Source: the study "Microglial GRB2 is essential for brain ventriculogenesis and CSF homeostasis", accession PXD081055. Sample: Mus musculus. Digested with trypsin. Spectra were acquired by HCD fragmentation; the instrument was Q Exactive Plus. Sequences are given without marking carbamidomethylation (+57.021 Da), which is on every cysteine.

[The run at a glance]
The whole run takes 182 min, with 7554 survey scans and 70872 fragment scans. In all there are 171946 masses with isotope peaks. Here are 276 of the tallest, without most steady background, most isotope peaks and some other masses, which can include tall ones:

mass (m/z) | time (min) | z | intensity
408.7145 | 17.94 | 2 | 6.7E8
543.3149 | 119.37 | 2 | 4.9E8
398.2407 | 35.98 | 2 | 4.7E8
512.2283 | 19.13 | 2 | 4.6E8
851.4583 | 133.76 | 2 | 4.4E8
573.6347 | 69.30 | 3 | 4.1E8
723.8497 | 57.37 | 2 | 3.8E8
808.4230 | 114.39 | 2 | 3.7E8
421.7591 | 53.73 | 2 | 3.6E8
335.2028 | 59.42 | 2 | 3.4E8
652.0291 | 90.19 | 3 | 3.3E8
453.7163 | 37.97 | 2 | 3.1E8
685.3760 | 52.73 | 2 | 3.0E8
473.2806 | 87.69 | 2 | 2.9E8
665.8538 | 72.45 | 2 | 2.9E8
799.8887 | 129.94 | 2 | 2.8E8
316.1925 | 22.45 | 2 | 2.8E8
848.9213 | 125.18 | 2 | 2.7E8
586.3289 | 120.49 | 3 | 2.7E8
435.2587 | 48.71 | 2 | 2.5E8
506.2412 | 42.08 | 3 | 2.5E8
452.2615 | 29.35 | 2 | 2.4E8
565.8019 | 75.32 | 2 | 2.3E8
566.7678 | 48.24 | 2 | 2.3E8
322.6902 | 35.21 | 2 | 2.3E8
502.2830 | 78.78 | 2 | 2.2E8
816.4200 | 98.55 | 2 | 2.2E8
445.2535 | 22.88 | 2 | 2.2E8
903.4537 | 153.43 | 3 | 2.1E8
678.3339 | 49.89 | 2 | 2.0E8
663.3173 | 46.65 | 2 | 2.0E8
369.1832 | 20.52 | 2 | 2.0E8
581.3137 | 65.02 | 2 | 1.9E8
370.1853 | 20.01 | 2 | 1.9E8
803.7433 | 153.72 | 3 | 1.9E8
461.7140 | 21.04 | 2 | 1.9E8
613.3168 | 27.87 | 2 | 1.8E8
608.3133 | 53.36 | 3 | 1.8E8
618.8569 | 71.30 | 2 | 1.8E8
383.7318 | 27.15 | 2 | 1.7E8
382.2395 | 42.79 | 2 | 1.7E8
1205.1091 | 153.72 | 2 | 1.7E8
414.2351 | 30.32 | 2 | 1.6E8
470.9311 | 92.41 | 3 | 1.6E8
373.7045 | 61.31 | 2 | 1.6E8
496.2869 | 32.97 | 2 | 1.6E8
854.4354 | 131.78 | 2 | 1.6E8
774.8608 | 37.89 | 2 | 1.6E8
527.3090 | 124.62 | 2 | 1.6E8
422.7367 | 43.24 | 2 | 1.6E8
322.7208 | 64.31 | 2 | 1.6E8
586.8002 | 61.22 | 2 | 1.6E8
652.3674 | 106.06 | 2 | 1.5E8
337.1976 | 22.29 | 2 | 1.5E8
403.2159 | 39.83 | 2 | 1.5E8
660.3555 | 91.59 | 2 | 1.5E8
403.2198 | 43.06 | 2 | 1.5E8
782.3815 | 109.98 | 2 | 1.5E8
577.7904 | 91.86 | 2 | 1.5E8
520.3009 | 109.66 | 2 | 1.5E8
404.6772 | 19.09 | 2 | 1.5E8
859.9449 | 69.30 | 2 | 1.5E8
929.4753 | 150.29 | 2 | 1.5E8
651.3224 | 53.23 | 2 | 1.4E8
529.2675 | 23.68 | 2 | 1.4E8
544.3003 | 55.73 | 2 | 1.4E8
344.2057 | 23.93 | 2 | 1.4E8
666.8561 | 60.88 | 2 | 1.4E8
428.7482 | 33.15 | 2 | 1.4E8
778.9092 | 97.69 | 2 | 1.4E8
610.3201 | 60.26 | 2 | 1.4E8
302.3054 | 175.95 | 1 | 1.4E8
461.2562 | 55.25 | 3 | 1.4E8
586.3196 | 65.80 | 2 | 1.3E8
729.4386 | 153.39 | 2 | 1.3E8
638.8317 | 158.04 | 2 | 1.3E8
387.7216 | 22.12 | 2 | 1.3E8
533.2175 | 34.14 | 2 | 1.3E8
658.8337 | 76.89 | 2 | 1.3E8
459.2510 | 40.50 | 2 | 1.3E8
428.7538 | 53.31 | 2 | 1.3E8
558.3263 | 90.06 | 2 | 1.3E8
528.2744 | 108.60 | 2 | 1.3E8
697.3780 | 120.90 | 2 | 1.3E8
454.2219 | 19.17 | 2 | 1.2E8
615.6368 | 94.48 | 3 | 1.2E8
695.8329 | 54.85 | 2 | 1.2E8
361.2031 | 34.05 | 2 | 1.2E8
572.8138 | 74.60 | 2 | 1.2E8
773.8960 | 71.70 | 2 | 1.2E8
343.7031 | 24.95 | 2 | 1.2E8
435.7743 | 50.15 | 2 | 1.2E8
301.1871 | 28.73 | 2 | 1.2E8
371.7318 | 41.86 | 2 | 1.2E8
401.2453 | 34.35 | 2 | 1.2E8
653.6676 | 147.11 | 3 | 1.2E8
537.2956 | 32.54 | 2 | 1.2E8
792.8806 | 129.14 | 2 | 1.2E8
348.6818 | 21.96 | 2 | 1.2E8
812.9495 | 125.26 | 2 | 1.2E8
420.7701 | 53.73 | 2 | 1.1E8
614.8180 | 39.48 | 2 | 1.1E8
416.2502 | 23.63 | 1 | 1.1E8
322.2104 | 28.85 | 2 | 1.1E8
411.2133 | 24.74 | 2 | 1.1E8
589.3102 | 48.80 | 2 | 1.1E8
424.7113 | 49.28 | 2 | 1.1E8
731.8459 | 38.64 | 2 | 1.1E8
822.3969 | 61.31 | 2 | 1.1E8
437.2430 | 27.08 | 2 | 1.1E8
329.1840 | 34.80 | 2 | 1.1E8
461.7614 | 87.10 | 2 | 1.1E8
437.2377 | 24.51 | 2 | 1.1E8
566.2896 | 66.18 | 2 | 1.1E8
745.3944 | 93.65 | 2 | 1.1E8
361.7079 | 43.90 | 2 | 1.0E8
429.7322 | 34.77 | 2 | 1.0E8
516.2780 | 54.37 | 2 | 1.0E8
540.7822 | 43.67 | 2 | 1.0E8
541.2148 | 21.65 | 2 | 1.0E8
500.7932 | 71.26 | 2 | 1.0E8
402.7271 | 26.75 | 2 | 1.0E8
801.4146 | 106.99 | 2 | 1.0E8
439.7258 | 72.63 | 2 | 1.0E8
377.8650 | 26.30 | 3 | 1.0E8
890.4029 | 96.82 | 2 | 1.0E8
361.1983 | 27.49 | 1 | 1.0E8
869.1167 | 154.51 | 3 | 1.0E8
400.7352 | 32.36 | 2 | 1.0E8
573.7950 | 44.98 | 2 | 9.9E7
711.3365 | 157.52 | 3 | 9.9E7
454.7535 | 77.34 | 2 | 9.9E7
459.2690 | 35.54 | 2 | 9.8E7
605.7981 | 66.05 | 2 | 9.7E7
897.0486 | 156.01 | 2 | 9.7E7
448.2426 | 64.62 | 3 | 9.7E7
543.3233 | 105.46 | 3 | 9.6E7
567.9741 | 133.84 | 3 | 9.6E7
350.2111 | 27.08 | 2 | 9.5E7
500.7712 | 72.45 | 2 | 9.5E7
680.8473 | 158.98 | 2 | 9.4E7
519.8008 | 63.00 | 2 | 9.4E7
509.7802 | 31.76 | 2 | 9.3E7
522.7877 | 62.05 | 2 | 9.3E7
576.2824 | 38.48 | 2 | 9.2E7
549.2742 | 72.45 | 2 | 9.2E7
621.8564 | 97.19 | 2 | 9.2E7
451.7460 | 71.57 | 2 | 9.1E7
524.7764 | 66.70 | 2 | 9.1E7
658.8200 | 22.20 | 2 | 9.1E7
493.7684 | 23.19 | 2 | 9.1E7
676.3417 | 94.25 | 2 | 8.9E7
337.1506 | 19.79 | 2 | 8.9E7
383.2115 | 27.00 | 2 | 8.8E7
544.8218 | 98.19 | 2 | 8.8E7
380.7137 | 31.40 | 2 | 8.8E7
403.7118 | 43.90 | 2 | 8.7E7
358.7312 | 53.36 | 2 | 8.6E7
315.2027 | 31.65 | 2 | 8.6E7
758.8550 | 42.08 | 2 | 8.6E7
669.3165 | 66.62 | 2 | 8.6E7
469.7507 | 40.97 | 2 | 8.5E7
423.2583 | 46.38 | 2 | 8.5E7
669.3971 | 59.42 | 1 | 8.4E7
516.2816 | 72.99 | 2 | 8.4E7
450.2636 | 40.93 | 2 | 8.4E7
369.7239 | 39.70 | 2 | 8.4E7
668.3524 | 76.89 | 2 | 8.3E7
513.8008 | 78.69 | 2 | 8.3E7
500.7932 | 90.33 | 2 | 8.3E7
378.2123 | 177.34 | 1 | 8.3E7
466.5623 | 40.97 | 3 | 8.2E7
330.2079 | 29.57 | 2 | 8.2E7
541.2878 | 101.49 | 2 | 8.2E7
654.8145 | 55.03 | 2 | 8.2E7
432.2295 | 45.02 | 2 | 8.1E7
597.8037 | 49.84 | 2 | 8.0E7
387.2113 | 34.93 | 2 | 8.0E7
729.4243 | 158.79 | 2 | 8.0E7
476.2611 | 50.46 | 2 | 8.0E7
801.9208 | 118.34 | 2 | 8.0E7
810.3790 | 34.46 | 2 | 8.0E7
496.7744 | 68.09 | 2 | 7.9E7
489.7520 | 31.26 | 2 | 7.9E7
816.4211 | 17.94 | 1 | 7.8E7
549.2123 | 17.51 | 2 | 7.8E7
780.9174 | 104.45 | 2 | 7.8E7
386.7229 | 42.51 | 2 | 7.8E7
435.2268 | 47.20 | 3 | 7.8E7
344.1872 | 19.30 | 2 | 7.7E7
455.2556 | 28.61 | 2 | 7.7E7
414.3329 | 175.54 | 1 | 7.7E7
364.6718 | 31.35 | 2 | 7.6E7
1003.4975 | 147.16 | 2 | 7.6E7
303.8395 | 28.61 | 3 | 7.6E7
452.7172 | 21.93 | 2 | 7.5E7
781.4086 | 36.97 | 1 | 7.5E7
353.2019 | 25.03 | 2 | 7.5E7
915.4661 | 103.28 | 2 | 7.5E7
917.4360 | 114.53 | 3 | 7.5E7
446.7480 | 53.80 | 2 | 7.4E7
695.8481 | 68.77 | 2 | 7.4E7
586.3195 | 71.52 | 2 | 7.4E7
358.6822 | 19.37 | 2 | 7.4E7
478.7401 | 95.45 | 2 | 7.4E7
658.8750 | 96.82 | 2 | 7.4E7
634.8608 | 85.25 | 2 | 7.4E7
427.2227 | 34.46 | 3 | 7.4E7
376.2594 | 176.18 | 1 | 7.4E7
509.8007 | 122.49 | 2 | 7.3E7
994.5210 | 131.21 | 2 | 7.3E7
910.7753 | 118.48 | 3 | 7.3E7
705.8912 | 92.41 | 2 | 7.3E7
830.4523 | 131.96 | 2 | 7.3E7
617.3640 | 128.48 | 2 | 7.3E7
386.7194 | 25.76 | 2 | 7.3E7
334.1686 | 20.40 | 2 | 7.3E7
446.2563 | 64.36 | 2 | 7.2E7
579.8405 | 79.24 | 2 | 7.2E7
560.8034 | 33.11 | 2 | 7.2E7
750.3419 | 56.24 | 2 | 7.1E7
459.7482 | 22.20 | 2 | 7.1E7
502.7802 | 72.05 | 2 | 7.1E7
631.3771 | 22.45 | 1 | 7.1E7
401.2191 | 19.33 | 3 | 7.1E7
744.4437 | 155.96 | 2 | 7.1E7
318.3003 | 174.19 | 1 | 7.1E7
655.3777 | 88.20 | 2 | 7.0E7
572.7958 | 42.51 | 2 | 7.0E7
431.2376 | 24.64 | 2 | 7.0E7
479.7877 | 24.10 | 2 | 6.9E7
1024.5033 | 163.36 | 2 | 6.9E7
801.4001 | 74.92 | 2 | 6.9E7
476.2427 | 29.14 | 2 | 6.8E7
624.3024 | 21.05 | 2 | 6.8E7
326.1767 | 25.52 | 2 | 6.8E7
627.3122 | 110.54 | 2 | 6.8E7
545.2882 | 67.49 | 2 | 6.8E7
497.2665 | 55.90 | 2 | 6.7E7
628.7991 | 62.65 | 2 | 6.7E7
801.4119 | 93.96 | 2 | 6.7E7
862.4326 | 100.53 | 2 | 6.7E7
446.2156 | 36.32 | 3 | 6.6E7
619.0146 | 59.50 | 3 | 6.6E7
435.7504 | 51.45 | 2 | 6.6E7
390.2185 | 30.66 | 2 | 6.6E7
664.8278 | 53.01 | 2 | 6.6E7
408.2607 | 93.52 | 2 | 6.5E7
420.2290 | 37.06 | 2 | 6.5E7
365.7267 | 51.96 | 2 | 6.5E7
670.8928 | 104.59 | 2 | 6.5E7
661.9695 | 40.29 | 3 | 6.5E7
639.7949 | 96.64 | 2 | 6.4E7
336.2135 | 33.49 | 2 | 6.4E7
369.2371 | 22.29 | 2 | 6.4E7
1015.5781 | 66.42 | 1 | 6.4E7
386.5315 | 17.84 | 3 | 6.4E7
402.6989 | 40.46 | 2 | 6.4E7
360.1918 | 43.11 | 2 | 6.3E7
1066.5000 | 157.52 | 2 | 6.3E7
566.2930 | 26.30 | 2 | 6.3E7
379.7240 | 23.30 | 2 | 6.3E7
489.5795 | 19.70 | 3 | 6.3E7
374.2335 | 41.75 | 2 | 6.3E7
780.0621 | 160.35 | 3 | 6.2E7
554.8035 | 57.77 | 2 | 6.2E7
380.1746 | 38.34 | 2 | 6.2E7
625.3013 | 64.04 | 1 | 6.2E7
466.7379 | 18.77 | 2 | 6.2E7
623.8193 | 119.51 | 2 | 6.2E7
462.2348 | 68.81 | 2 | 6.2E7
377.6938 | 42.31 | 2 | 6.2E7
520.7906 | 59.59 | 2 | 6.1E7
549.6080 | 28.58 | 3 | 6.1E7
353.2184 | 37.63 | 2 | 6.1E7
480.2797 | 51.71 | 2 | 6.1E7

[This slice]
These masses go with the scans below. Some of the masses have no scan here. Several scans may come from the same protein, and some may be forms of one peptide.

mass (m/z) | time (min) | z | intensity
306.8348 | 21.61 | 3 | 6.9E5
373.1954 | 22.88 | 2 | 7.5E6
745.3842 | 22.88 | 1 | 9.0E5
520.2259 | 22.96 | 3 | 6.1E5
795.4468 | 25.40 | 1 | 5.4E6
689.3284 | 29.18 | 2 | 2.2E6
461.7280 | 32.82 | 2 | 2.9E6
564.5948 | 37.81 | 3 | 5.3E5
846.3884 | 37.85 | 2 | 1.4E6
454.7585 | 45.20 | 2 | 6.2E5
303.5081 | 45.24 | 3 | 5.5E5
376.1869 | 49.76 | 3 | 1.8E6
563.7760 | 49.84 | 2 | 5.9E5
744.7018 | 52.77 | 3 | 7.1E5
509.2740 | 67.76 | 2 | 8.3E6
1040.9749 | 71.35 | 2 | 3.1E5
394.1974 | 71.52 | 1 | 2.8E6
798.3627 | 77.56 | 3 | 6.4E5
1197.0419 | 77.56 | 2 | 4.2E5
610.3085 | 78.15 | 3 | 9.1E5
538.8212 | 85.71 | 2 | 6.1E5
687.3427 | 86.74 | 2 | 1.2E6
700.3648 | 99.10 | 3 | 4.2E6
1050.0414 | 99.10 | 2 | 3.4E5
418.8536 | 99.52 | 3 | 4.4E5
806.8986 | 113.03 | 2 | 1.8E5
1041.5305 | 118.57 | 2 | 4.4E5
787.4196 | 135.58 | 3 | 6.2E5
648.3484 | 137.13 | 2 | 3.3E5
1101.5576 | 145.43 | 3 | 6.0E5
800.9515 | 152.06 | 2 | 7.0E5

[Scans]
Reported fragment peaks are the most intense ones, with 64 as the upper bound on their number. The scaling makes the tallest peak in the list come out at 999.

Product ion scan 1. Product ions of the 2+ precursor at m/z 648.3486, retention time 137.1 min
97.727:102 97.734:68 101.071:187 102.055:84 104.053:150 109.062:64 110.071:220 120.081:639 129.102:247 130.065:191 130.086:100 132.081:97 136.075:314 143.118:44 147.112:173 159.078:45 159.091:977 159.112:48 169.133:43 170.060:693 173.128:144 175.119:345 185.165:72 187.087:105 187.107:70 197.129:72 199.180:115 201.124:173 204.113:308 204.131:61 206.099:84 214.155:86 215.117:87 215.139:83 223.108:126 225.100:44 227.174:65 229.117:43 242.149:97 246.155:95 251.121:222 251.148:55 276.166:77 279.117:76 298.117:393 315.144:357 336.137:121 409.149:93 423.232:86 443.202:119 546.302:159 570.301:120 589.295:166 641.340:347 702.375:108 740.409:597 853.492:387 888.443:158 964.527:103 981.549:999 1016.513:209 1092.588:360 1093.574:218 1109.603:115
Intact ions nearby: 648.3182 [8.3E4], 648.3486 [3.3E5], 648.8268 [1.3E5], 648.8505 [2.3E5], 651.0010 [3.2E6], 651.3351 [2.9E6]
Labelled peaks:
* 101.07 = Imm-Q
* 120.08 = Imm-F
* 159.09 = Imm-W
* 175.12 = y1
* 214.16 = int(QI-CO)
* 242.15 = int(QI)
* 276.17 = y2
* 298.12 = b2-NH3
* 315.14 = b2
* 423.23 = y3
* 443.20 = b3
* 546.30 = y9-H2O++
* 570.30 = y4
* 641.34 = y5
* 740.41 = y6
* 853.49 = y7
* 964.53 = y8-NH3
* 981.55 = y8
* 1092.59 = y9-NH3
* 1109.60 = y9
Peptide candidates:
* WQQIVAFFTR, 0.99

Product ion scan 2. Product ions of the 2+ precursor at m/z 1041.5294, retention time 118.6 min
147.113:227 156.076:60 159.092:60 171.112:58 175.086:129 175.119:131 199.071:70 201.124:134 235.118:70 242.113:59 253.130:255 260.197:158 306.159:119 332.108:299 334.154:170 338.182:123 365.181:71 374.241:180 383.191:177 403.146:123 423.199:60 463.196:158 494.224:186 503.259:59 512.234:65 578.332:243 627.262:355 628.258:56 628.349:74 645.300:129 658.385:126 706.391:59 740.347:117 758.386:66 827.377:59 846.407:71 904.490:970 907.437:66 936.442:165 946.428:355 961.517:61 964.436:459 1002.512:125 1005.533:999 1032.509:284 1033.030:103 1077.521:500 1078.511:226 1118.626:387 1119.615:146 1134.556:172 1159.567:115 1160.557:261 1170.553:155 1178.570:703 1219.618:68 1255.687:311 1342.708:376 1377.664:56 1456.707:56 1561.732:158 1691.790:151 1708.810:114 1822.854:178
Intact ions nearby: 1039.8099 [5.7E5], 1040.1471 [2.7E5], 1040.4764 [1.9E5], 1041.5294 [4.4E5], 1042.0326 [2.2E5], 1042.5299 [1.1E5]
Labelled peaks:
* 147.11 = y1
* 201.12 = int(IS)
* 260.20 = y2
* 332.11 = int(SED)
* 338.18 = int(ISH)
* 365.18 = b4-H2O
* 374.24 = y3
* 383.19 = b4
* 403.15 = int(ASED)
* 494.22 = b5-H2O
* 512.23 = b5
* 578.33 = y5
* 627.26 = b6
* 628.35 = y11++
* 645.30 = int(PTQGFN)
* 706.39 = y6
* 740.35 = b7
* 827.38 = b8
* 846.41 = b16-NH3++
* 904.49 = y8
* 936.44 = a9
* 946.43 = b9-H2O
* 964.44 = b9
* 1005.53 = y9
* 1032.51 = prec-H2O++
* 1033.03 = prec-NH3++
* 1077.52 = b10
* 1118.63 = y10
* 1160.56 = b11-H2O
* 1178.57 = b11
* 1255.69 = y11
* 1342.71 = y12
* 1561.73 = b15
* 1691.79 = b16-NH3
* 1708.81 = b16
* 1822.85 = b17
Peptide candidates:
* [-17.0265]-QLASEDISHITPTQGFNIK, 0.99

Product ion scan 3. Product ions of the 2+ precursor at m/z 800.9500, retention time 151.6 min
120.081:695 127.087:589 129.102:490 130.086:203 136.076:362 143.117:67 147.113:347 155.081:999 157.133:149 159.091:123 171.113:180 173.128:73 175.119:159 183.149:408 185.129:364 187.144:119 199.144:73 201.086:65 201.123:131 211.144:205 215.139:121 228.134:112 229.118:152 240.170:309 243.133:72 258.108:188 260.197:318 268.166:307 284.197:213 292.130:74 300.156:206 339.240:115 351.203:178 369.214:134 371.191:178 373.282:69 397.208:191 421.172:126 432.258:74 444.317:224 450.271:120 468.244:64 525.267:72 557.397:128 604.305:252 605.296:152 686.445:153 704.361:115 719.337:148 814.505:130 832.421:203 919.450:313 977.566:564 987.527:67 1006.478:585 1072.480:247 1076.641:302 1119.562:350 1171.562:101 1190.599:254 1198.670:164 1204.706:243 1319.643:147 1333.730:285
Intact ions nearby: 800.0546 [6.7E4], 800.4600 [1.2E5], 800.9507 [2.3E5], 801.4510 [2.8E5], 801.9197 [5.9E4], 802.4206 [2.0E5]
Labelled peaks:
* 127.09 = a2
* 129.10 = y1-H2O
* 130.09 = y1-NH3
* 136.08 = Imm-Y
* 147.11 = y1
* 155.08 = b2
* 157.13 = int(IA-CO)
* 183.15 = int(PI-CO)
* 185.13 = int(IA)
* 211.14 = int(PI)
* 215.14 = int(IE-CO)
* 228.13 = int(QV)
* 240.17 = a3
* 243.13 = int(IE)
* 258.11 = int(EQ)
* 260.20 = y2
* 268.17 = b3
* 292.13 = int(YQ)
* 369.21 = a4
* 371.19 = int(IEQ)
* 373.28 = y3
* 397.21 = b4
* 421.17 = int(YQE)
* 444.32 = y4
* 468.24 = int(PIEQ)
* 525.27 = b5
* 557.40 = y5
* 686.45 = y6
* 814.51 = y7
* 977.57 = y8
* 1076.64 = y9
* 1333.73 = y11
Peptide candidates:
* GPIEQVYQEIAILK, 0.99

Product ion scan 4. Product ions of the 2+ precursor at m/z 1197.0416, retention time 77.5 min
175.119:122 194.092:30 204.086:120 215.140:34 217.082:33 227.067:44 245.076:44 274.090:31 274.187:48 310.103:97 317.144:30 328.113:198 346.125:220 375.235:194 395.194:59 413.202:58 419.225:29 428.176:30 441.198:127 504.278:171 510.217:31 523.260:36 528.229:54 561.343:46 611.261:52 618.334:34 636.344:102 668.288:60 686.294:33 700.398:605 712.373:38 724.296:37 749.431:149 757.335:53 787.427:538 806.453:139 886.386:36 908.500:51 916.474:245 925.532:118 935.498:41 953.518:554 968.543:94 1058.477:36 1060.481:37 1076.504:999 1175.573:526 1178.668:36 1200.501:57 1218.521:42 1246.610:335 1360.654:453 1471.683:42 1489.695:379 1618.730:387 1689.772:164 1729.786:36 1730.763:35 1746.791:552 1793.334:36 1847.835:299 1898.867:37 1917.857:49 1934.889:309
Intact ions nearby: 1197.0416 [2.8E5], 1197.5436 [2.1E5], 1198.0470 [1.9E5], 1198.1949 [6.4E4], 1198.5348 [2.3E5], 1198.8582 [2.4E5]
Labelled peaks:
* 175.12 = y1
* 215.14 = int(TL)
* 217.08 = a2
* 227.07 = b2-H2O
* 245.08 = b2
* 274.19 = y2
* 317.14 = int(STGA)
* 328.11 = b3-H2O
* 346.13 = b3
* 375.24 = y3
* 413.20 = int(ESPV)
* 441.20 = b4-H2O
* 504.28 = y4
* 528.23 = b5-H2O
* 686.29 = b7-H2O
* 700.40 = y6
* 757.34 = b8-H2O
* 787.43 = y7
* 886.39 = b9-H2O
* 916.47 = y8
* 1076.50 = y9
* 1175.57 = y10
* 1200.50 = b12-H2O
* 1218.52 = b12
* 1246.61 = y11
* 1360.65 = y12
* 1471.68 = y13-H2O
* 1489.70 = y13
* 1618.73 = y14
* 1689.77 = y15
* 1746.79 = y16
* 1847.84 = y17
* 1917.86 = y18-NH3
* 1934.89 = y18
Peptide candidates:
* EDTLSTGAEENAVCESPVETVR, 0.99

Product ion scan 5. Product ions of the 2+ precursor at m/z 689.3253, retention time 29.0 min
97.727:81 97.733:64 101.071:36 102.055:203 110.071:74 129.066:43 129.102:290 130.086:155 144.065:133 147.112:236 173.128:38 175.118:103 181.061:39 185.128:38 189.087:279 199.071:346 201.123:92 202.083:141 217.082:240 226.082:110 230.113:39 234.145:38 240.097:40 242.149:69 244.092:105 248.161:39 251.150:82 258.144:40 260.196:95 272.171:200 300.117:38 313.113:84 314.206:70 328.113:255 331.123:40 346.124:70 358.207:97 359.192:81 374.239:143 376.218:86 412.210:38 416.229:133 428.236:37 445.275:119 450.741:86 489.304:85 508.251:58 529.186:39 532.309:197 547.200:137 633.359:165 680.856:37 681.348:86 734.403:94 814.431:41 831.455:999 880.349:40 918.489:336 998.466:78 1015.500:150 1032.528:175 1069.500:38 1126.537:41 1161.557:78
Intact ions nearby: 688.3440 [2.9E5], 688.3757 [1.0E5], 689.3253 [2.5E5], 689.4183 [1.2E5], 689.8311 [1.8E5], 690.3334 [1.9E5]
Labelled peaks:
* 102.06 = Imm-E
* 129.10 = y1-H2O
* 130.09 = y1-NH3
* 147.11 = y1
* 189.09 = a2
* 199.07 = b2-H2O
* 202.08 = int(NS)
* 217.08 = b2
* 226.08 = int(EN-H2O)
* 244.09 = int(EN)
* 260.20 = y2
* 313.11 = int(ENS-H2O)
* 328.11 = b3-H2O
* 331.12 = int(ENS)
* 346.12 = b3
* 359.19 = y7-NH3++
* 374.24 = y3
* 416.23 = y8++
* 445.28 = y4
* 450.74 = y9-H2O++
* 508.25 = y10-NH3++
* 529.19 = b5-H2O
* 532.31 = y5
* 547.20 = b5
* 633.36 = y6
* 734.40 = y7
* 814.43 = y8-NH3
* 831.46 = y8
* 918.49 = y9
* 1015.50 = y10-NH3
* 1032.53 = y10
Peptide candidates:
* DTENSPTTSANLK, 0.99

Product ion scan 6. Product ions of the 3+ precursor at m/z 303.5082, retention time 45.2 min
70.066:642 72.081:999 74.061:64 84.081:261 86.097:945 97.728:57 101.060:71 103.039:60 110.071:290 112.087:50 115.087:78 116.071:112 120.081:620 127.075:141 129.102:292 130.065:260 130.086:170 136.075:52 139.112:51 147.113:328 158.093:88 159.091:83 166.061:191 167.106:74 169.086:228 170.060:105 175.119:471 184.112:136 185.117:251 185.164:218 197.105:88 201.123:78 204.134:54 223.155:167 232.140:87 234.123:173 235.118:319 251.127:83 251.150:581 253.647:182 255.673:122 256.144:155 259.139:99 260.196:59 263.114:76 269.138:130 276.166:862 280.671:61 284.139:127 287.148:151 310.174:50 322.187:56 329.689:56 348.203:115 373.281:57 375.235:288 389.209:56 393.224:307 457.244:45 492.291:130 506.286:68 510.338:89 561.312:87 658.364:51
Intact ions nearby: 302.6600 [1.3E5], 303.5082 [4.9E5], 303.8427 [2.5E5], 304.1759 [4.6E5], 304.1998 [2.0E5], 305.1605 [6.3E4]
Labelled peaks:
* 70.07 = Imm-P
* 72.08 = Imm-V
* 74.06 = Imm-T
* 86.10 = Imm-L/I
* 110.07 = Imm-H
* 112.09 = Imm-R-NH3
* 158.09 = y1-NH3
* 159.09 = Imm-W
* 175.12 = y1
* 201.12 = int(VT)
* 223.16 = a2
* 235.12 = int(HP)
* 251.15 = b2
* 256.14 = int(PW-CO)
* 259.14 = y2-NH3
* 276.17 = y2
* 284.14 = int(PW)
* 329.69 = y5++
* 348.20 = b3
* 375.24 = y3
* 389.21 = y6-H2O++
* 561.31 = y4
* 658.36 = y5
Peptide candidates:
* LHPWVTR, 0.99

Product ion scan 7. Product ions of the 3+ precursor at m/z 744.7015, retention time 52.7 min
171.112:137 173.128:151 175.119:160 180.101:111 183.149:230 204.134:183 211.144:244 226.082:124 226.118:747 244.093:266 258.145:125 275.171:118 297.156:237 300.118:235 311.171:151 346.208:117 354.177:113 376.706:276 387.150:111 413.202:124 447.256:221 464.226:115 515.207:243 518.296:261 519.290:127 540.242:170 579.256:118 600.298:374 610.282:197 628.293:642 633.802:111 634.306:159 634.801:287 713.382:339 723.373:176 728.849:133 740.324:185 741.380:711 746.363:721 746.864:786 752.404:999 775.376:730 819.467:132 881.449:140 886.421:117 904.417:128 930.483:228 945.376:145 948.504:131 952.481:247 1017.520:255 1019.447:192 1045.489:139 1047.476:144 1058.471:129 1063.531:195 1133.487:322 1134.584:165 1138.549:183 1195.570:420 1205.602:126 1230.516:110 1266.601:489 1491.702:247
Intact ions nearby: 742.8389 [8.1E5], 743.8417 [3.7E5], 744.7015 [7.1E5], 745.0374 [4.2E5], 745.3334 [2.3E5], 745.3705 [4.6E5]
Labelled peaks:
* 171.11 = int(GI)
* 183.15 = a2
* 204.13 = y2
* 211.14 = b2
* 226.08 = int(GGE-H2O)
* 226.12 = int(PQ)
* 244.09 = int(GGE)
* 258.15 = y3-NH3
* 275.17 = y3
* 297.16 = int(PQA)
* 300.12 = int(PSD)
* 346.21 = y4
* 354.18 = int(PQAG)
* 376.71 = y8++
* 387.15 = int(PSDS)
* 413.20 = b4
* 447.26 = y5
* 515.21 = int(PSDSAG)
* 518.30 = y6
* 540.24 = int(PQAGGE)
* 600.30 = a7
* 610.28 = b7-H2O
* 628.29 = b7
* 633.80 = y14++
* 634.31 = y14++ iso1
* 713.38 = a8
* 723.37 = b8-H2O
* 741.38 = b8
* 746.36 = y16++
* 746.86 = y16++ iso1
* 752.40 = y8
* 881.45 = y9
* 952.48 = y10
* 1138.55 = y12
* 1195.57 = y13
* 1266.60 = y14
Peptide candidates:
* LPSDSAGIPQAGGEAEPHATAAGK, 0.99

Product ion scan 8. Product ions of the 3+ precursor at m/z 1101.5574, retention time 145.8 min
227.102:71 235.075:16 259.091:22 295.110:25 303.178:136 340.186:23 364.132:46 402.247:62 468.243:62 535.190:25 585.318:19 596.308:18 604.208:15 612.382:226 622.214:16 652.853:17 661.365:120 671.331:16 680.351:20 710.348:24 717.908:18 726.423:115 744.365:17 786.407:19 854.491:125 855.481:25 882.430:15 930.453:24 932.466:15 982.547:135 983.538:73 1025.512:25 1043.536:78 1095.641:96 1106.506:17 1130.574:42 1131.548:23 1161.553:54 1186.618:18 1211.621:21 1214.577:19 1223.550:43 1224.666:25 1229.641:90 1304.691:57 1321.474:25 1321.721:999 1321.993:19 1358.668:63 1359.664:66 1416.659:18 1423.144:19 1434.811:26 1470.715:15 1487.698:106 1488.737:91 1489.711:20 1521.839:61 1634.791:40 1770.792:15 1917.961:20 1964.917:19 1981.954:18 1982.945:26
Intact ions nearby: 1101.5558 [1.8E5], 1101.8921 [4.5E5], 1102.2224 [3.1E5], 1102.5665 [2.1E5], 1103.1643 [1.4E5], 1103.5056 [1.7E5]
Labelled peaks:
* 227.10 = int(PE)
* 235.08 = int(M[+15.9949]S)
* 259.09 = int(EE)
* 295.11 = int(FM[+15.9949])
* 303.18 = y2
* 340.19 = b3-NH3
* 402.25 = y3
* 468.24 = int(PELQ)
* 585.32 = b5
* 596.31 = int(PELQQ)
* 612.38 = y5
* 652.85 = y11-NH3++
* 661.37 = y11++
* 671.33 = b13-NH3++
* 710.35 = int(PELQQN)
* 717.91 = y12++
* 726.42 = y6
* 744.37 = b14++
* 786.41 = b7
* 854.49 = y7
* 930.45 = b9
* 982.55 = y8
* 1025.51 = b10-H2O
* 1043.54 = b10
* 1095.64 = y9
* 1130.57 = b11
* 1211.62 = b12-H2O
* 1224.67 = y10
* 1229.64 = b12
* 1304.69 = y11-NH3
* 1321.72 = y11
* 1358.67 = b13
* 1359.66 = y24++
* 1434.81 = y12
* 1470.72 = b14-NH3
* 1487.70 = b14
* 1521.84 = y13
* 1634.79 = b15
* 1964.92 = b18-NH3
* 1981.95 = b18
* 1982.95 = b18 iso1
Peptide candidates:
* KLDLDNSGSLSVEEFM[+15.9949]SLPELQQNPLVQR, 0.99

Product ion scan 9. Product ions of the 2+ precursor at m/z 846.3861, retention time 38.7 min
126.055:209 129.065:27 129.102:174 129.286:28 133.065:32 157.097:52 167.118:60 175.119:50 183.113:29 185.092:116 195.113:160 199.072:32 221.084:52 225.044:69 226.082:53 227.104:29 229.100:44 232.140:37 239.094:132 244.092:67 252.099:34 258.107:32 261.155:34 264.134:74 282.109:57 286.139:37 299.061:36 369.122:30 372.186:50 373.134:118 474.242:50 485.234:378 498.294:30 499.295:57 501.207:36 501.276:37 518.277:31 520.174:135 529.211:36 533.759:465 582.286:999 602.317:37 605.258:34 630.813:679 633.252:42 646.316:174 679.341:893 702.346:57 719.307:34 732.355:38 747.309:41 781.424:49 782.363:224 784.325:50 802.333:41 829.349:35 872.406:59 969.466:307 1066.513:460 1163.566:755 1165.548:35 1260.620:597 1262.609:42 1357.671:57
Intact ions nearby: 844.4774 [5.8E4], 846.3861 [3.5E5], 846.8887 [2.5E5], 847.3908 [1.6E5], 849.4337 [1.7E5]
Labelled peaks:
* 157.10 = int(SP-CO)
* 167.12 = int(PP-CO)
* 175.12 = y1
* 185.09 = int(SP)
* 195.11 = int(PP)
* 227.10 = int(PE)
* 232.14 = y2
* 286.14 = int(PTS)
* 485.23 = y9++
* 529.21 = b5
* 533.76 = y10++
* 582.29 = y11++
* 630.81 = y12++
* 646.32 = y6
* 679.34 = y13++
* 872.41 = y8
* 969.47 = y9
* 1066.51 = y10
* 1163.57 = y11
* 1260.62 = y12
* 1357.67 = y13
Peptide candidates:
* SCSPPPPPPEPTSEGR, 0.99

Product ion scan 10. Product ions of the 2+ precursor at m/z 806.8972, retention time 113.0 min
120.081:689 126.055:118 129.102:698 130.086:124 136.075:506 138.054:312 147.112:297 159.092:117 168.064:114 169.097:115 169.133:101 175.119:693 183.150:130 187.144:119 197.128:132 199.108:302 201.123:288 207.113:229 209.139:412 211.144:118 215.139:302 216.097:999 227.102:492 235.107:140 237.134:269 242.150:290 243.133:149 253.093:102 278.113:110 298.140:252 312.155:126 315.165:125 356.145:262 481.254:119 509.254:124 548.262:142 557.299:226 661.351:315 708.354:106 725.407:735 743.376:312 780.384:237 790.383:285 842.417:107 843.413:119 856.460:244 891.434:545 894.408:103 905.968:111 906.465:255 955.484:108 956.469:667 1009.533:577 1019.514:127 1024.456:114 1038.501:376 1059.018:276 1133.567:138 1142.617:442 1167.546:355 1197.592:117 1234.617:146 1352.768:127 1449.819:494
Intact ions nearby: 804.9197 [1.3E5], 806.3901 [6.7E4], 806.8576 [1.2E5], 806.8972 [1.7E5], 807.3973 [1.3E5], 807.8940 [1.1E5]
Labelled peaks: -
Peptide candidates: no reliable match

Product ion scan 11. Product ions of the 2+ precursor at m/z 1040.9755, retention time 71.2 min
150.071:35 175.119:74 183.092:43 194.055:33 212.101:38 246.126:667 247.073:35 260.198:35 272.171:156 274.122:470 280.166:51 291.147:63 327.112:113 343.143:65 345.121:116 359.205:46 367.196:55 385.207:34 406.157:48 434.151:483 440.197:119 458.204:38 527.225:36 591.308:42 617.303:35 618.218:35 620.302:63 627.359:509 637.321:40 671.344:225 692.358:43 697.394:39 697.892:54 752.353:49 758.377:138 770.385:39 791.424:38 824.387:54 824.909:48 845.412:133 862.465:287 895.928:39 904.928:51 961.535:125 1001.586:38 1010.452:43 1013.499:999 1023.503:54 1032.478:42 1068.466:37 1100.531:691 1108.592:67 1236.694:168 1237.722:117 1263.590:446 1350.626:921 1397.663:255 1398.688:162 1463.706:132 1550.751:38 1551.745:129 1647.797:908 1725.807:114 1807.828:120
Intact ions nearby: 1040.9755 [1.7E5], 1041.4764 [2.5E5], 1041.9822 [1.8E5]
Labelled peaks:
* 175.12 = y1
* 246.13 = a2
* 272.17 = y2
* 274.12 = b2
* 327.11 = int(CPS-H2O)
* 345.12 = int(CPS)
* 359.21 = y3
* 385.21 = int(PSLS)
* 406.16 = a3
* 434.15 = b3
* 458.20 = int(ICPS)
* 671.34 = y6
* 758.38 = y7
* 845.41 = y8
* 1013.50 = y10
* 1100.53 = y11
* 1263.59 = y12
* 1350.63 = y13
* 1463.71 = y14
* 1550.75 = y15
* 1647.80 = y16
* 1807.83 = y17
Peptide candidates:
* CICPSLSYSPASSPQSSPR, 0.99

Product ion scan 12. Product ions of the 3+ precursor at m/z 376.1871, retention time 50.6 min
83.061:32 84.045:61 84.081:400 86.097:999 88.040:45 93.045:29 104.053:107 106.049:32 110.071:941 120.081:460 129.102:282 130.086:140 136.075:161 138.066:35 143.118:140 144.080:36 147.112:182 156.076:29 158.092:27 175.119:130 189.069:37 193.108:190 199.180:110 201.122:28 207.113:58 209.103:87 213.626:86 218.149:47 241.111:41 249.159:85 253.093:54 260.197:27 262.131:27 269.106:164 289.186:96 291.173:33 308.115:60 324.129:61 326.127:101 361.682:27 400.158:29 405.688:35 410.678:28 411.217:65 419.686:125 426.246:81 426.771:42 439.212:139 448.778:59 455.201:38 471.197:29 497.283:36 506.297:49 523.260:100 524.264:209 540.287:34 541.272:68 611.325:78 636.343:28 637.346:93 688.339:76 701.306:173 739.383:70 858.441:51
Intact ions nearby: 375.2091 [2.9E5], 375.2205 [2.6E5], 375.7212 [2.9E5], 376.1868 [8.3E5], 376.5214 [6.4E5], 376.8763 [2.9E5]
Labelled peaks:
* 84.08 = Imm-K-NH3
* 86.10 = Imm-L/I
* 88.04 = Imm-D
* 104.05 = Imm-M
* 110.07 = Imm-H
* 120.08 = Imm-F
* 129.10 = y1-H2O
* 130.09 = y1-NH3
* 147.11 = y1
* 189.07 = int(MG)
* 201.12 = y2-NH3
* 209.10 = int(HA)
* 213.63 = y4++
* 218.15 = y2
* 241.11 = a2
* 253.09 = int(DH)
* 262.13 = y5-H2O++
* 269.11 = b2
* 289.19 = y3
* 308.12 = b3-H2O
* 324.13 = int(DHA)
* 326.13 = b3
* 400.16 = int(FDH)
* 410.68 = b7-H2O++
* 411.22 = a4
* 419.69 = b7++
* 426.25 = y4
* 439.21 = b4
* 455.20 = b8++
* 471.20 = int(FDHA)
* 523.26 = y5-H2O
* 541.27 = y5
* 688.34 = y6
* 701.31 = b6
* 858.44 = y8
Peptide candidates:
* HMGLFDHAAK, 0.99

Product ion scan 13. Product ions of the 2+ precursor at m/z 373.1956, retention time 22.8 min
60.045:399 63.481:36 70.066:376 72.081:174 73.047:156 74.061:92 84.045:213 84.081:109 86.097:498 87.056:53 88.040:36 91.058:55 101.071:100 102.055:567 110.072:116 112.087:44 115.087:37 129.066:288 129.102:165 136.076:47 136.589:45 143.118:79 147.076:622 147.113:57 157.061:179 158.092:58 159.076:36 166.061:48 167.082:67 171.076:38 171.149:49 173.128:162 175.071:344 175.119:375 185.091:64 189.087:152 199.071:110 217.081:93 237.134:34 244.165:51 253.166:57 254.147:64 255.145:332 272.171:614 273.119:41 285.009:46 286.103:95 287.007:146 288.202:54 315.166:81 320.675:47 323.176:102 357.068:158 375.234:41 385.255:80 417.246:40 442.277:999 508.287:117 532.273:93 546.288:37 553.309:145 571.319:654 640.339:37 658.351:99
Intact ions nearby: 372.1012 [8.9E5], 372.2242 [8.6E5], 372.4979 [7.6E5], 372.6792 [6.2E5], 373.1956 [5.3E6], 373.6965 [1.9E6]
Labelled peaks:
* 60.05 = a1
* 70.07 = Imm-P
* 84.05 = Imm-E-H2O
* 86.10 = Imm-L/I
* 102.06 = Imm-E
* 112.09 = Imm-R-NH3
* 147.08 = a2
* 157.06 = b2-H2O
* 158.09 = y1-NH3
* 175.07 = b2
* 175.12 = y1
* 189.09 = int(SE-CO)
* 199.07 = int(SE-H2O)
* 217.08 = int(SE)
* 255.15 = y2-NH3
* 272.17 = y2
* 286.10 = b3-H2O
* 320.68 = y6-H2O++
* 385.26 = y3
* 442.28 = y4
* 553.31 = y5-H2O
* 571.32 = y5
* 640.34 = y6-H2O
* 658.35 = y6
Peptide candidates:
* SSEGIPR, 0.99

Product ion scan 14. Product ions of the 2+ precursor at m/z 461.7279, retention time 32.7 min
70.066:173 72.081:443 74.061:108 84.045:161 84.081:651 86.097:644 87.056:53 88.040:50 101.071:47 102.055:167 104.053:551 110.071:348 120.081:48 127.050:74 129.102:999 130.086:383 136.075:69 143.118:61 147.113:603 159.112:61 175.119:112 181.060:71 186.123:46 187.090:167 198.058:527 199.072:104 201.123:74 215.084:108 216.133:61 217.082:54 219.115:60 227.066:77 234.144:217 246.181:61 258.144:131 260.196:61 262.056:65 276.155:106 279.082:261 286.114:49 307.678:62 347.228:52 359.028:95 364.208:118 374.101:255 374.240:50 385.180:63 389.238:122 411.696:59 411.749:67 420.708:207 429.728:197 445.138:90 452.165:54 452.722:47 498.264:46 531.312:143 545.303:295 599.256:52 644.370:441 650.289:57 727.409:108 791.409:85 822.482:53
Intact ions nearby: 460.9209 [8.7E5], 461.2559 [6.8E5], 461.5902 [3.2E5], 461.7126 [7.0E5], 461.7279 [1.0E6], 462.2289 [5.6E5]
Labelled peaks:
* 72.08 = Imm-V
* 84.08 = Imm-K-NH3
* 86.10 = Imm-L/I
* 87.06 = Imm-N
* 104.05 = Imm-M
* 129.10 = y1-H2O
* 130.09 = y1-NH3
* 147.11 = y1
* 215.08 = b2-CH4SO
* 260.20 = y2
* 279.08 = b2
* 286.11 = int(GNN)
* 374.24 = y3
* 385.18 = int(VGNN)
* 429.73 = prec-CH4SO++
* 452.72 = prec-H2O++
* 545.30 = y5
* 599.26 = b6-CH4SO
* 644.37 = y6
* 727.41 = y7-CH4SO
* 791.41 = y7
Peptide candidates:
* MM[+15.9949]VGNNLK, 0.90
* M[+15.9949]MVGNNLK, 0.05
The fragments leave the site open.

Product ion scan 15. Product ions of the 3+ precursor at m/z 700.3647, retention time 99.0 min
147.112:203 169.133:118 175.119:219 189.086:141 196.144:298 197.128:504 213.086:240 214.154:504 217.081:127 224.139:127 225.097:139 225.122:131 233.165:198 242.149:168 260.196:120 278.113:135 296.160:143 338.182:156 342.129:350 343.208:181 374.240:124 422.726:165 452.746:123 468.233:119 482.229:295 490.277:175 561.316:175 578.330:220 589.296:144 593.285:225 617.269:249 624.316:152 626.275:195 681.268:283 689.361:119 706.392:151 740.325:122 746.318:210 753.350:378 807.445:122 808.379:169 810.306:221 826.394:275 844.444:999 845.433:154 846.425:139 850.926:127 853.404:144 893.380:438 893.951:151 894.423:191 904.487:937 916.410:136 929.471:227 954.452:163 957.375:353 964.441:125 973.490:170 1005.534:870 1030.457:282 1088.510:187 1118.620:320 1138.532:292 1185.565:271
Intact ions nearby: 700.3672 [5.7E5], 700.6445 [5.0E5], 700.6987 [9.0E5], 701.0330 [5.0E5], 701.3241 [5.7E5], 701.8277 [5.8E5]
Against scan 2, this peptide measures about 17.03 Da heavier. The peaks in common include scan 2's y1, y2, y3, y5, y6, y8, y9 and y10.
Labelled peaks:
* 147.11 = y1
* 214.15 = a2
* 224.14 = b2-H2O
* 225.12 = b2-NH3
* 242.15 = b2
* 260.20 = y2
* 296.16 = b3-NH3
* 338.18 = int(ISH)
* 374.24 = y3
* 452.75 = y8++
* 482.23 = b9-H2O++
* 578.33 = y5
* 589.30 = b11-H2O++
* 626.28 = b6-H2O
* 689.36 = y6-NH3
* 706.39 = y6
* 826.39 = b8-H2O
* 893.95 = y16++
* 904.49 = y8
* 929.47 = y17++
* 964.44 = b9-NH3
* 1005.53 = y9
* 1118.62 = y10
Peptide candidates:
* QLASEDISHITPTQGFNIK, 0.99
Likely co-fragmented peptide: DTPDEPWAFPAR (2+), giving y1 175.12, b2 217.08, y3 343.21, y4 490.28, y5 561.32, y7 844.44, y8 973.49, y9 1088.51, y10 1185.57

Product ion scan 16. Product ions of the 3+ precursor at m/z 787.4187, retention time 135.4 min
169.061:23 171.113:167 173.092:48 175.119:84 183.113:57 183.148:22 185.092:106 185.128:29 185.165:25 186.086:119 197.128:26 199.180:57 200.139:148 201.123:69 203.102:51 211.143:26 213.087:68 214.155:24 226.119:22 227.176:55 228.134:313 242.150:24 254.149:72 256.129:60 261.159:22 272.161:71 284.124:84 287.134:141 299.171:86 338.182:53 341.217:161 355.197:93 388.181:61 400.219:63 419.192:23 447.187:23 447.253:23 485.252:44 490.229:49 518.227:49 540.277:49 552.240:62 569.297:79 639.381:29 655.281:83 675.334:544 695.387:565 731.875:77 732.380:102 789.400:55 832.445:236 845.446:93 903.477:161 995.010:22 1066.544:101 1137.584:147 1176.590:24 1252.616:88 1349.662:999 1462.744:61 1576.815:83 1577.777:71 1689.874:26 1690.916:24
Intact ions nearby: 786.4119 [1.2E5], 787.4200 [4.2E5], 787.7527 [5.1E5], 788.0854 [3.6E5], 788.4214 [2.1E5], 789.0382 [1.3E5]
Labelled peaks:
* 171.11 = b2
* 173.09 = int(AT)
* 175.12 = y1
* 183.15 = int(IP-CO)
* 185.09 = int(PD-CO)
* 186.09 = int(GQ)
* 199.18 = int(IL-CO)
* 200.14 = int(LN-CO)
* 203.10 = int(TT)
* 211.14 = int(IP)
* 213.09 = int(PD)
* 214.16 = int(QI-CO)
* 227.18 = int(IL)
* 228.13 = int(LN)
* 242.15 = int(QI)
* 254.15 = b3-H2O
* 261.16 = int(LF)
* 272.16 = b3
* 284.12 = int(PDA)
* 287.13 = int(TGQ)
* 299.17 = int(GQI)
* 338.18 = y2
* 341.22 = int(ILN)
* 355.20 = b4-H2O
* 388.18 = int(TTGQ)
* 400.22 = int(TGQI)
* 447.19 = int(PDAY)
* 485.25 = y3
* 518.23 = int(PDAYA)
* 540.28 = b6-H2O
* 569.30 = y9++
* 655.28 = int(PDAYAH)
* 675.33 = y11++
* 695.39 = y5
* 731.88 = y12++
* 732.38 = y12++ iso1
* 832.45 = y6
* 845.45 = y14++
* 903.48 = y7
* 1066.54 = y8
* 1137.58 = y9
* 1252.62 = y10
* 1349.66 = y11
* 1462.74 = y12
* 1689.87 = y14
Peptide candidates:
* VATTGQILNIPDAYAHPLFYR, 0.99

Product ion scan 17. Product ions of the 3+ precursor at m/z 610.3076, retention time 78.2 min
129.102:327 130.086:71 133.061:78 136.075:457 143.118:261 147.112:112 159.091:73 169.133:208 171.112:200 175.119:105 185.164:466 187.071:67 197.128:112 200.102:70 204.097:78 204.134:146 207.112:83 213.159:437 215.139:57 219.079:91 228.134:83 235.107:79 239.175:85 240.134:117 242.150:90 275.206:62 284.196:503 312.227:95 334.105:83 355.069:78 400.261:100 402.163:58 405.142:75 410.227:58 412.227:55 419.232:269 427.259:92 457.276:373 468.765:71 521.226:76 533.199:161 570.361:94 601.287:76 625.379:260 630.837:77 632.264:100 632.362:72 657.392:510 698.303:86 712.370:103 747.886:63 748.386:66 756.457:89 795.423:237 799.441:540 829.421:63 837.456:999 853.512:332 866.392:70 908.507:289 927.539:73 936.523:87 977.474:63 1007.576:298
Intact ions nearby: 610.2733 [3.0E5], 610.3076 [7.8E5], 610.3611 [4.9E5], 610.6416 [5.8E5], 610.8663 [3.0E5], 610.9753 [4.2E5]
Labelled peaks:
* 129.10 = y1-H2O
* 130.09 = y1-NH3
* 147.11 = y1
* 204.13 = y2
* 219.08 = b2
* 334.11 = b3
* 402.16 = int(SDAQ)
* 405.14 = b4
* 427.26 = y9++
* 457.28 = y5
* 533.20 = b5
* 570.36 = y6
* 632.26 = b6
* 657.39 = y7
* 756.46 = y8
* 853.51 = y9
Peptide candidates:
* MSDAQVQTDPVSIGPVGK, 0.99

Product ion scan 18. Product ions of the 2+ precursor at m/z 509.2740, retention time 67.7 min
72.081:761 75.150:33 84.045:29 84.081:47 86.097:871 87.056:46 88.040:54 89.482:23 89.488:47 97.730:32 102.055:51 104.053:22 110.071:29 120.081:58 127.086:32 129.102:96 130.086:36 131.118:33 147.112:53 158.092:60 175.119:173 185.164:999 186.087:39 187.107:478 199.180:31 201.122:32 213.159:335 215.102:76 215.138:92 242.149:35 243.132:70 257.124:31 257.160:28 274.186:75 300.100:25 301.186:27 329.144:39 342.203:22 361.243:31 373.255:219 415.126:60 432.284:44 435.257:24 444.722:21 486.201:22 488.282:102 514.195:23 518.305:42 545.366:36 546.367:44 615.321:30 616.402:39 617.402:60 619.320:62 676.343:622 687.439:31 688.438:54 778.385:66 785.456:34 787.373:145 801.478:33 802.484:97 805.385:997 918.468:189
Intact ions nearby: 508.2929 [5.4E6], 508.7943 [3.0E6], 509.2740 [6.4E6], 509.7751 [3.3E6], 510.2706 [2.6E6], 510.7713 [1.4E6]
Labelled peaks:
* 72.08 = Imm-V
* 84.05 = Imm-E-H2O
* 86.10 = Imm-L/I
* 88.04 = Imm-D
* 102.06 = Imm-E
* 104.05 = Imm-M
* 158.09 = y1-NH3
* 175.12 = y1
* 185.16 = a2
* 187.11 = int(DV-CO)
* 213.16 = b2
* 215.10 = int(DV)
* 215.14 = int(LE-CO)
* 243.13 = int(LE)
* 257.16 = y2-NH3
* 274.19 = y2
* 342.20 = b3
* 373.26 = y3
* 488.28 = y4
* 619.32 = y5
* 676.34 = y6
* 787.37 = y7-H2O
* 805.39 = y7
* 918.47 = y8
Peptide candidates:
* VLEGMDVVR, 0.99

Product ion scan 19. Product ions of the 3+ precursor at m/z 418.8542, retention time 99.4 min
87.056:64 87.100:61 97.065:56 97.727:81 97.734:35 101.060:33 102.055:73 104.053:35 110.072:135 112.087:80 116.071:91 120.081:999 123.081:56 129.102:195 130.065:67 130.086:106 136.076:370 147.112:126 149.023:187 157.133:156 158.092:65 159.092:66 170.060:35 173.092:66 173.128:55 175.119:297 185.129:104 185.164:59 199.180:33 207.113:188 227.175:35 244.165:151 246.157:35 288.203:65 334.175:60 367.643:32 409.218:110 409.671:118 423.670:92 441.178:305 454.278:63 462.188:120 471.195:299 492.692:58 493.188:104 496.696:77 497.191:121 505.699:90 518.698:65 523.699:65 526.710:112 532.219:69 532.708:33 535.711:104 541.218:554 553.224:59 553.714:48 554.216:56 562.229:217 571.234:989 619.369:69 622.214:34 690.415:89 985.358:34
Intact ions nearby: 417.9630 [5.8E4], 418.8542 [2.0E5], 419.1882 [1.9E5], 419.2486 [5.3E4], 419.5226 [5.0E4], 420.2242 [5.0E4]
Labelled peaks:
* 102.06 = Imm-E
* 112.09 = Imm-R-NH3
* 120.08 = Imm-F
* 136.08 = Imm-Y
* 157.13 = a2
* 158.09 = y1-NH3
* 175.12 = y1
* 185.13 = b2
* 246.16 = y2
* 409.22 = y3
* 462.19 = y7-H2O++
* 471.20 = y7++
* 526.71 = y8-H2O++
* 535.71 = y8++
* 562.23 = y9-H2O++
* 571.23 = y9++
Peptide candidates:
* IAEFAFEYAR, carrying a calcium ion in place of two protons (+37.947 Da) at an undetermined site, 0.90

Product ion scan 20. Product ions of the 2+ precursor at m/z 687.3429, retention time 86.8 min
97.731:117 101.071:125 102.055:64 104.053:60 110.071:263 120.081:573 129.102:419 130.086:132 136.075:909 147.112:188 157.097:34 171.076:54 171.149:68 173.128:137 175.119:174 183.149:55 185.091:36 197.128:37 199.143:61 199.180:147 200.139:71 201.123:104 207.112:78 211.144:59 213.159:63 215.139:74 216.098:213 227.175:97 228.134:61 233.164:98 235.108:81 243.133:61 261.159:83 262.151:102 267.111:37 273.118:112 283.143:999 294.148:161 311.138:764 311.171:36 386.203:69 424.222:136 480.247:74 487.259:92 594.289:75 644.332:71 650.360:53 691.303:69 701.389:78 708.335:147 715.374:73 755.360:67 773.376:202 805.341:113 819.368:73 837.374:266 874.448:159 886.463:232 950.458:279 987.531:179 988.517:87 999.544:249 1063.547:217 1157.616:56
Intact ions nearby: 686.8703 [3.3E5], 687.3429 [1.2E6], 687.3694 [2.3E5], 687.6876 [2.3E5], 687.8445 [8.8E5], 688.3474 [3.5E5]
Labelled peaks:
* 102.06 = Imm-E
* 104.05 = Imm-M
* 120.08 = Imm-F
* 129.10 = y1-H2O
* 130.09 = y1-NH3
* 136.08 = Imm-Y
* 147.11 = y1
* 199.18 = int(LL-CO)
* 215.14 = int(LE-CO)
* 227.18 = int(LL)
* 233.16 = int(FL-CO)
* 243.13 = int(LE)
* 261.16 = int(FL)
* 283.14 = a2
* 294.15 = y2
* 311.14 = b2
* 424.22 = b3
* 480.25 = y4
* 594.29 = y5
* 644.33 = y6-CH4SO
* 691.30 = y6-NH3
* 708.34 = y6
* 773.38 = y7-CH4SO
* 819.37 = y7-H2O
* 837.37 = y7
* 886.46 = y8-CH4SO
* 950.46 = y8
* 999.54 = y9-CH4SO
* 1063.55 = y9
Peptide candidates:
* YFLLENNSVM[+15.9949]K, 0.99

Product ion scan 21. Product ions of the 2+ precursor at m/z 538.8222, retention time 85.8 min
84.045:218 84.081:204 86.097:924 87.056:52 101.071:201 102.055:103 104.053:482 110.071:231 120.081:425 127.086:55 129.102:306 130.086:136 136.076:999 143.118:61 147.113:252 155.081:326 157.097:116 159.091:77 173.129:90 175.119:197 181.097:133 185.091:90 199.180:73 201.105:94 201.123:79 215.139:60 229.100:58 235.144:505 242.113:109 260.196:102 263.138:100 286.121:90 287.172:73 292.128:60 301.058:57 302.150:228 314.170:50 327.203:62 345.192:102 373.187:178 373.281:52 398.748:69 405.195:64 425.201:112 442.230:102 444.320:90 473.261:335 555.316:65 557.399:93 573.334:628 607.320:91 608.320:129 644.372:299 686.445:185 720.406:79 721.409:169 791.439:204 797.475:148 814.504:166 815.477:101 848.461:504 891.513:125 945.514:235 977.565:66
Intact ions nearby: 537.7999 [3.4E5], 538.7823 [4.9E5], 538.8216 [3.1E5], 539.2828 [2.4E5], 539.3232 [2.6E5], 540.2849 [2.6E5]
Compared with scan 3, the neutral mass is about 524.26 Da lighter. Shared peaks include scan 3's y1, y2, y3, y4, y5, y6, y7 and y8.
Labelled peaks:
* 84.05 = Imm-E-H2O
* 84.08 = Imm-K-NH3
* 86.10 = Imm-L/I
* 101.07 = Imm-Q
* 102.06 = Imm-E
* 129.10 = y1-H2O
* 130.09 = y1-NH3
* 136.08 = Imm-Y
* 147.11 = y1
* 235.14 = a2
* 260.20 = y2
* 263.14 = b2
* 314.17 = int(EIA)
* 373.19 = b3-H2O
* 373.28 = y3
* 398.75 = y7-H2O++
* 442.23 = int(QEIA)
* 444.32 = y4
* 557.40 = y5
* 686.45 = y6
* 797.48 = y7-NH3
* 814.50 = y7
* 977.57 = y8
Peptide candidates:
* VYQEIAILK, 0.99

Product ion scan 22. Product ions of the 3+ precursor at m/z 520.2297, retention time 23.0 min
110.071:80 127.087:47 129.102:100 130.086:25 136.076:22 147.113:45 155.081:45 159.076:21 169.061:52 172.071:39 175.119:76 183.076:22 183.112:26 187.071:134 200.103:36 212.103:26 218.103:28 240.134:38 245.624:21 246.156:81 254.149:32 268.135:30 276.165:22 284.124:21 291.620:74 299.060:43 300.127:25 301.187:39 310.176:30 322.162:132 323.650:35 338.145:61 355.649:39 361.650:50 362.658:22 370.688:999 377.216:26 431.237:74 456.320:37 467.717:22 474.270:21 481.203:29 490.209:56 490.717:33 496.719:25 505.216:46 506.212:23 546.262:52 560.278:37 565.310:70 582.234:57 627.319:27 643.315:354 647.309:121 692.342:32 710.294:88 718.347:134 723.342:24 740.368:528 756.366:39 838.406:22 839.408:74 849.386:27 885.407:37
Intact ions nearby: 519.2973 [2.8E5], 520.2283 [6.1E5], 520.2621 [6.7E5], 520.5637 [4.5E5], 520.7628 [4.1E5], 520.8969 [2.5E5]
Labelled peaks:
* 110.07 = Imm-H
* 175.12 = y1
* 218.10 = b4++
* 246.16 = y2
* 291.62 = b5++
* 338.15 = b3
* 355.65 = b6++
* 560.28 = y5
* 582.23 = b5
* 647.31 = y6
* 710.29 = b6
* 718.35 = y7
* 849.39 = y8
Peptide candidates:
* HEAPM[+15.9949]QMASAQDAR, 0.99

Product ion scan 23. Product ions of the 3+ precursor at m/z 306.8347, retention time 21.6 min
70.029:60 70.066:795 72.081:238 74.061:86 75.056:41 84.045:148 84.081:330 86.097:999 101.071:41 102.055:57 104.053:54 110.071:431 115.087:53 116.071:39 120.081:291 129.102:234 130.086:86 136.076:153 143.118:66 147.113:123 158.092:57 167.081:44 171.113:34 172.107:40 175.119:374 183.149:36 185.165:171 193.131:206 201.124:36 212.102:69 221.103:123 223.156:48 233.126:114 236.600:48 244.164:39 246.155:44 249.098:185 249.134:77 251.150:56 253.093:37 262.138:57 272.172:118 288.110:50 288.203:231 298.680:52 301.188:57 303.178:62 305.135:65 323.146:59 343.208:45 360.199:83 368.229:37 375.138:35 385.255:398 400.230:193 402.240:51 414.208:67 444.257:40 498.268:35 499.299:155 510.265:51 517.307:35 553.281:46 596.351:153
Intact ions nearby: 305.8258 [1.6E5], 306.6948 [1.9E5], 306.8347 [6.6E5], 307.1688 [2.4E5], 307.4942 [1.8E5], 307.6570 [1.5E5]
Labelled peaks:
* 70.07 = Imm-P
* 84.05 = Imm-Q-NH3
* 86.10 = Imm-L/I
* 101.07 = Imm-Q
* 110.07 = Imm-H
* 158.09 = a2
* 175.12 = y1
* 193.13 = y3++
* 212.10 = int(PN)
* 288.20 = y2
* 298.68 = y5++
* 305.14 = b3-H2O
* 323.15 = b3
* 368.23 = y3-NH3
* 385.26 = y3
* 499.30 = y4
* 596.35 = y5
Peptide candidates:
* GQHPNPLR, 0.80

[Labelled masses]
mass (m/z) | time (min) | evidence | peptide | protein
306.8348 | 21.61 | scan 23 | GQHPNPLR (uncertain) | -
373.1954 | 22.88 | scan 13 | SSEGIPR | Bcas1
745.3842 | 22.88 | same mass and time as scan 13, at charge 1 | SSEGIPR | Bcas1
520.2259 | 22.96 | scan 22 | HEAPM[+15.9949]QMASAQDAR | Rab3c
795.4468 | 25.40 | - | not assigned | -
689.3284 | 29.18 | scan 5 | DTENSPTTSANLK | Bcas1
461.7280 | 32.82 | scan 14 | MM[+15.9949]VGNNLK (site uncertain) | Ppp3r1 (or a close relative)
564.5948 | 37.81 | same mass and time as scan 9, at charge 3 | SCSPPPPPPEPTSEGR | Bcas1
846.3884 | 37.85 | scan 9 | SCSPPPPPPEPTSEGR | Bcas1
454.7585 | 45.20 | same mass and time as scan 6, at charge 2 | LHPWVTR | Camkk2
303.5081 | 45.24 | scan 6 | LHPWVTR | Camkk2
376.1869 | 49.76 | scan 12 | HMGLFDHAAK | Idh3a
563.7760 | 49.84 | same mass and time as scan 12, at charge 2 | HMGLFDHAAK | Idh3a
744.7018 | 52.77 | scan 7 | LPSDSAGIPQAGGEAEPHATAAGK | Zbtb18
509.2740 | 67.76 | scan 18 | VLEGMDVVR | Ppib
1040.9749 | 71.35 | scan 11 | CICPSLSYSPASSPQSSPR | Camkk2
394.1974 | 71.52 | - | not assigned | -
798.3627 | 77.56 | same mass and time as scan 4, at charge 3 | EDTLSTGAEENAVCESPVETVR | Bcas1
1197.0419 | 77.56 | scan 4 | EDTLSTGAEENAVCESPVETVR | Bcas1
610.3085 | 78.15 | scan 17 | MSDAQVQTDPVSIGPVGK | Bcas1
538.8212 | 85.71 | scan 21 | VYQEIAILK | Camkk2 (or a close relative)
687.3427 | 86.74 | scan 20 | YFLLENNSVM[+15.9949]K | Dpp10
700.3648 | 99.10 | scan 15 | QLASEDISHITPTQGFNIK | Arl3
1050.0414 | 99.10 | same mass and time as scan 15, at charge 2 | QLASEDISHITPTQGFNIK | Arl3
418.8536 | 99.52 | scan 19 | IAEFAFEYAR, carrying a calcium ion in place of two protons (+37.947 Da) at an undetermined site | Idh3a
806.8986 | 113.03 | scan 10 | not assigned | -
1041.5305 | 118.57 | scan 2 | [-17.0265]-QLASEDISHITPTQGFNIK | Arl3
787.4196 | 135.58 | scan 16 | VATTGQILNIPDAYAHPLFYR | Pde2a
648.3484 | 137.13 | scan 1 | WQQIVAFFTR | Dlg1
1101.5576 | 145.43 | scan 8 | KLDLDNSGSLSVEEFM[+15.9949]SLPELQQNPLVQR | Ppp3r1
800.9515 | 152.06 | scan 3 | GPIEQVYQEIAILK | Camkk2

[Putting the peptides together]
- Scans 3, 6, 11 and 21: 4 peptides of Calcium/calmodulin-dependent protein kinase kinase 2 (Camkk2, Q8C078). These scans cover residues 121-139, 228-241 and 442-448 of its 588 residues. 1 of the peptides could also come from a close relative.
- Scans 4, 5, 9, 13 and 17: 5 peptides of Breast carcinoma-amplified sequence 1 homolog (Bcas1, Q80YN3). These scans cover residues 356-368, 388-403, 428-449, 497-503 and 614-631 of its 633 residues.
- Scans 8 and 14: 2 peptides of Calcineurin subunit B type 1 (Ppp3r1, Q63810). These scans cover residues 29-57 and 118-125 of its 170 residues. 1 of the peptides could also come from a close relative.
- Scans 12 and 19: 2 peptides of Isocitrate dehydrogenase [NAD] subunit alpha, mitochondrial (Idh3a, Q9D6R2). These scans cover residues 179-188 and 317-326 of its 366 residues.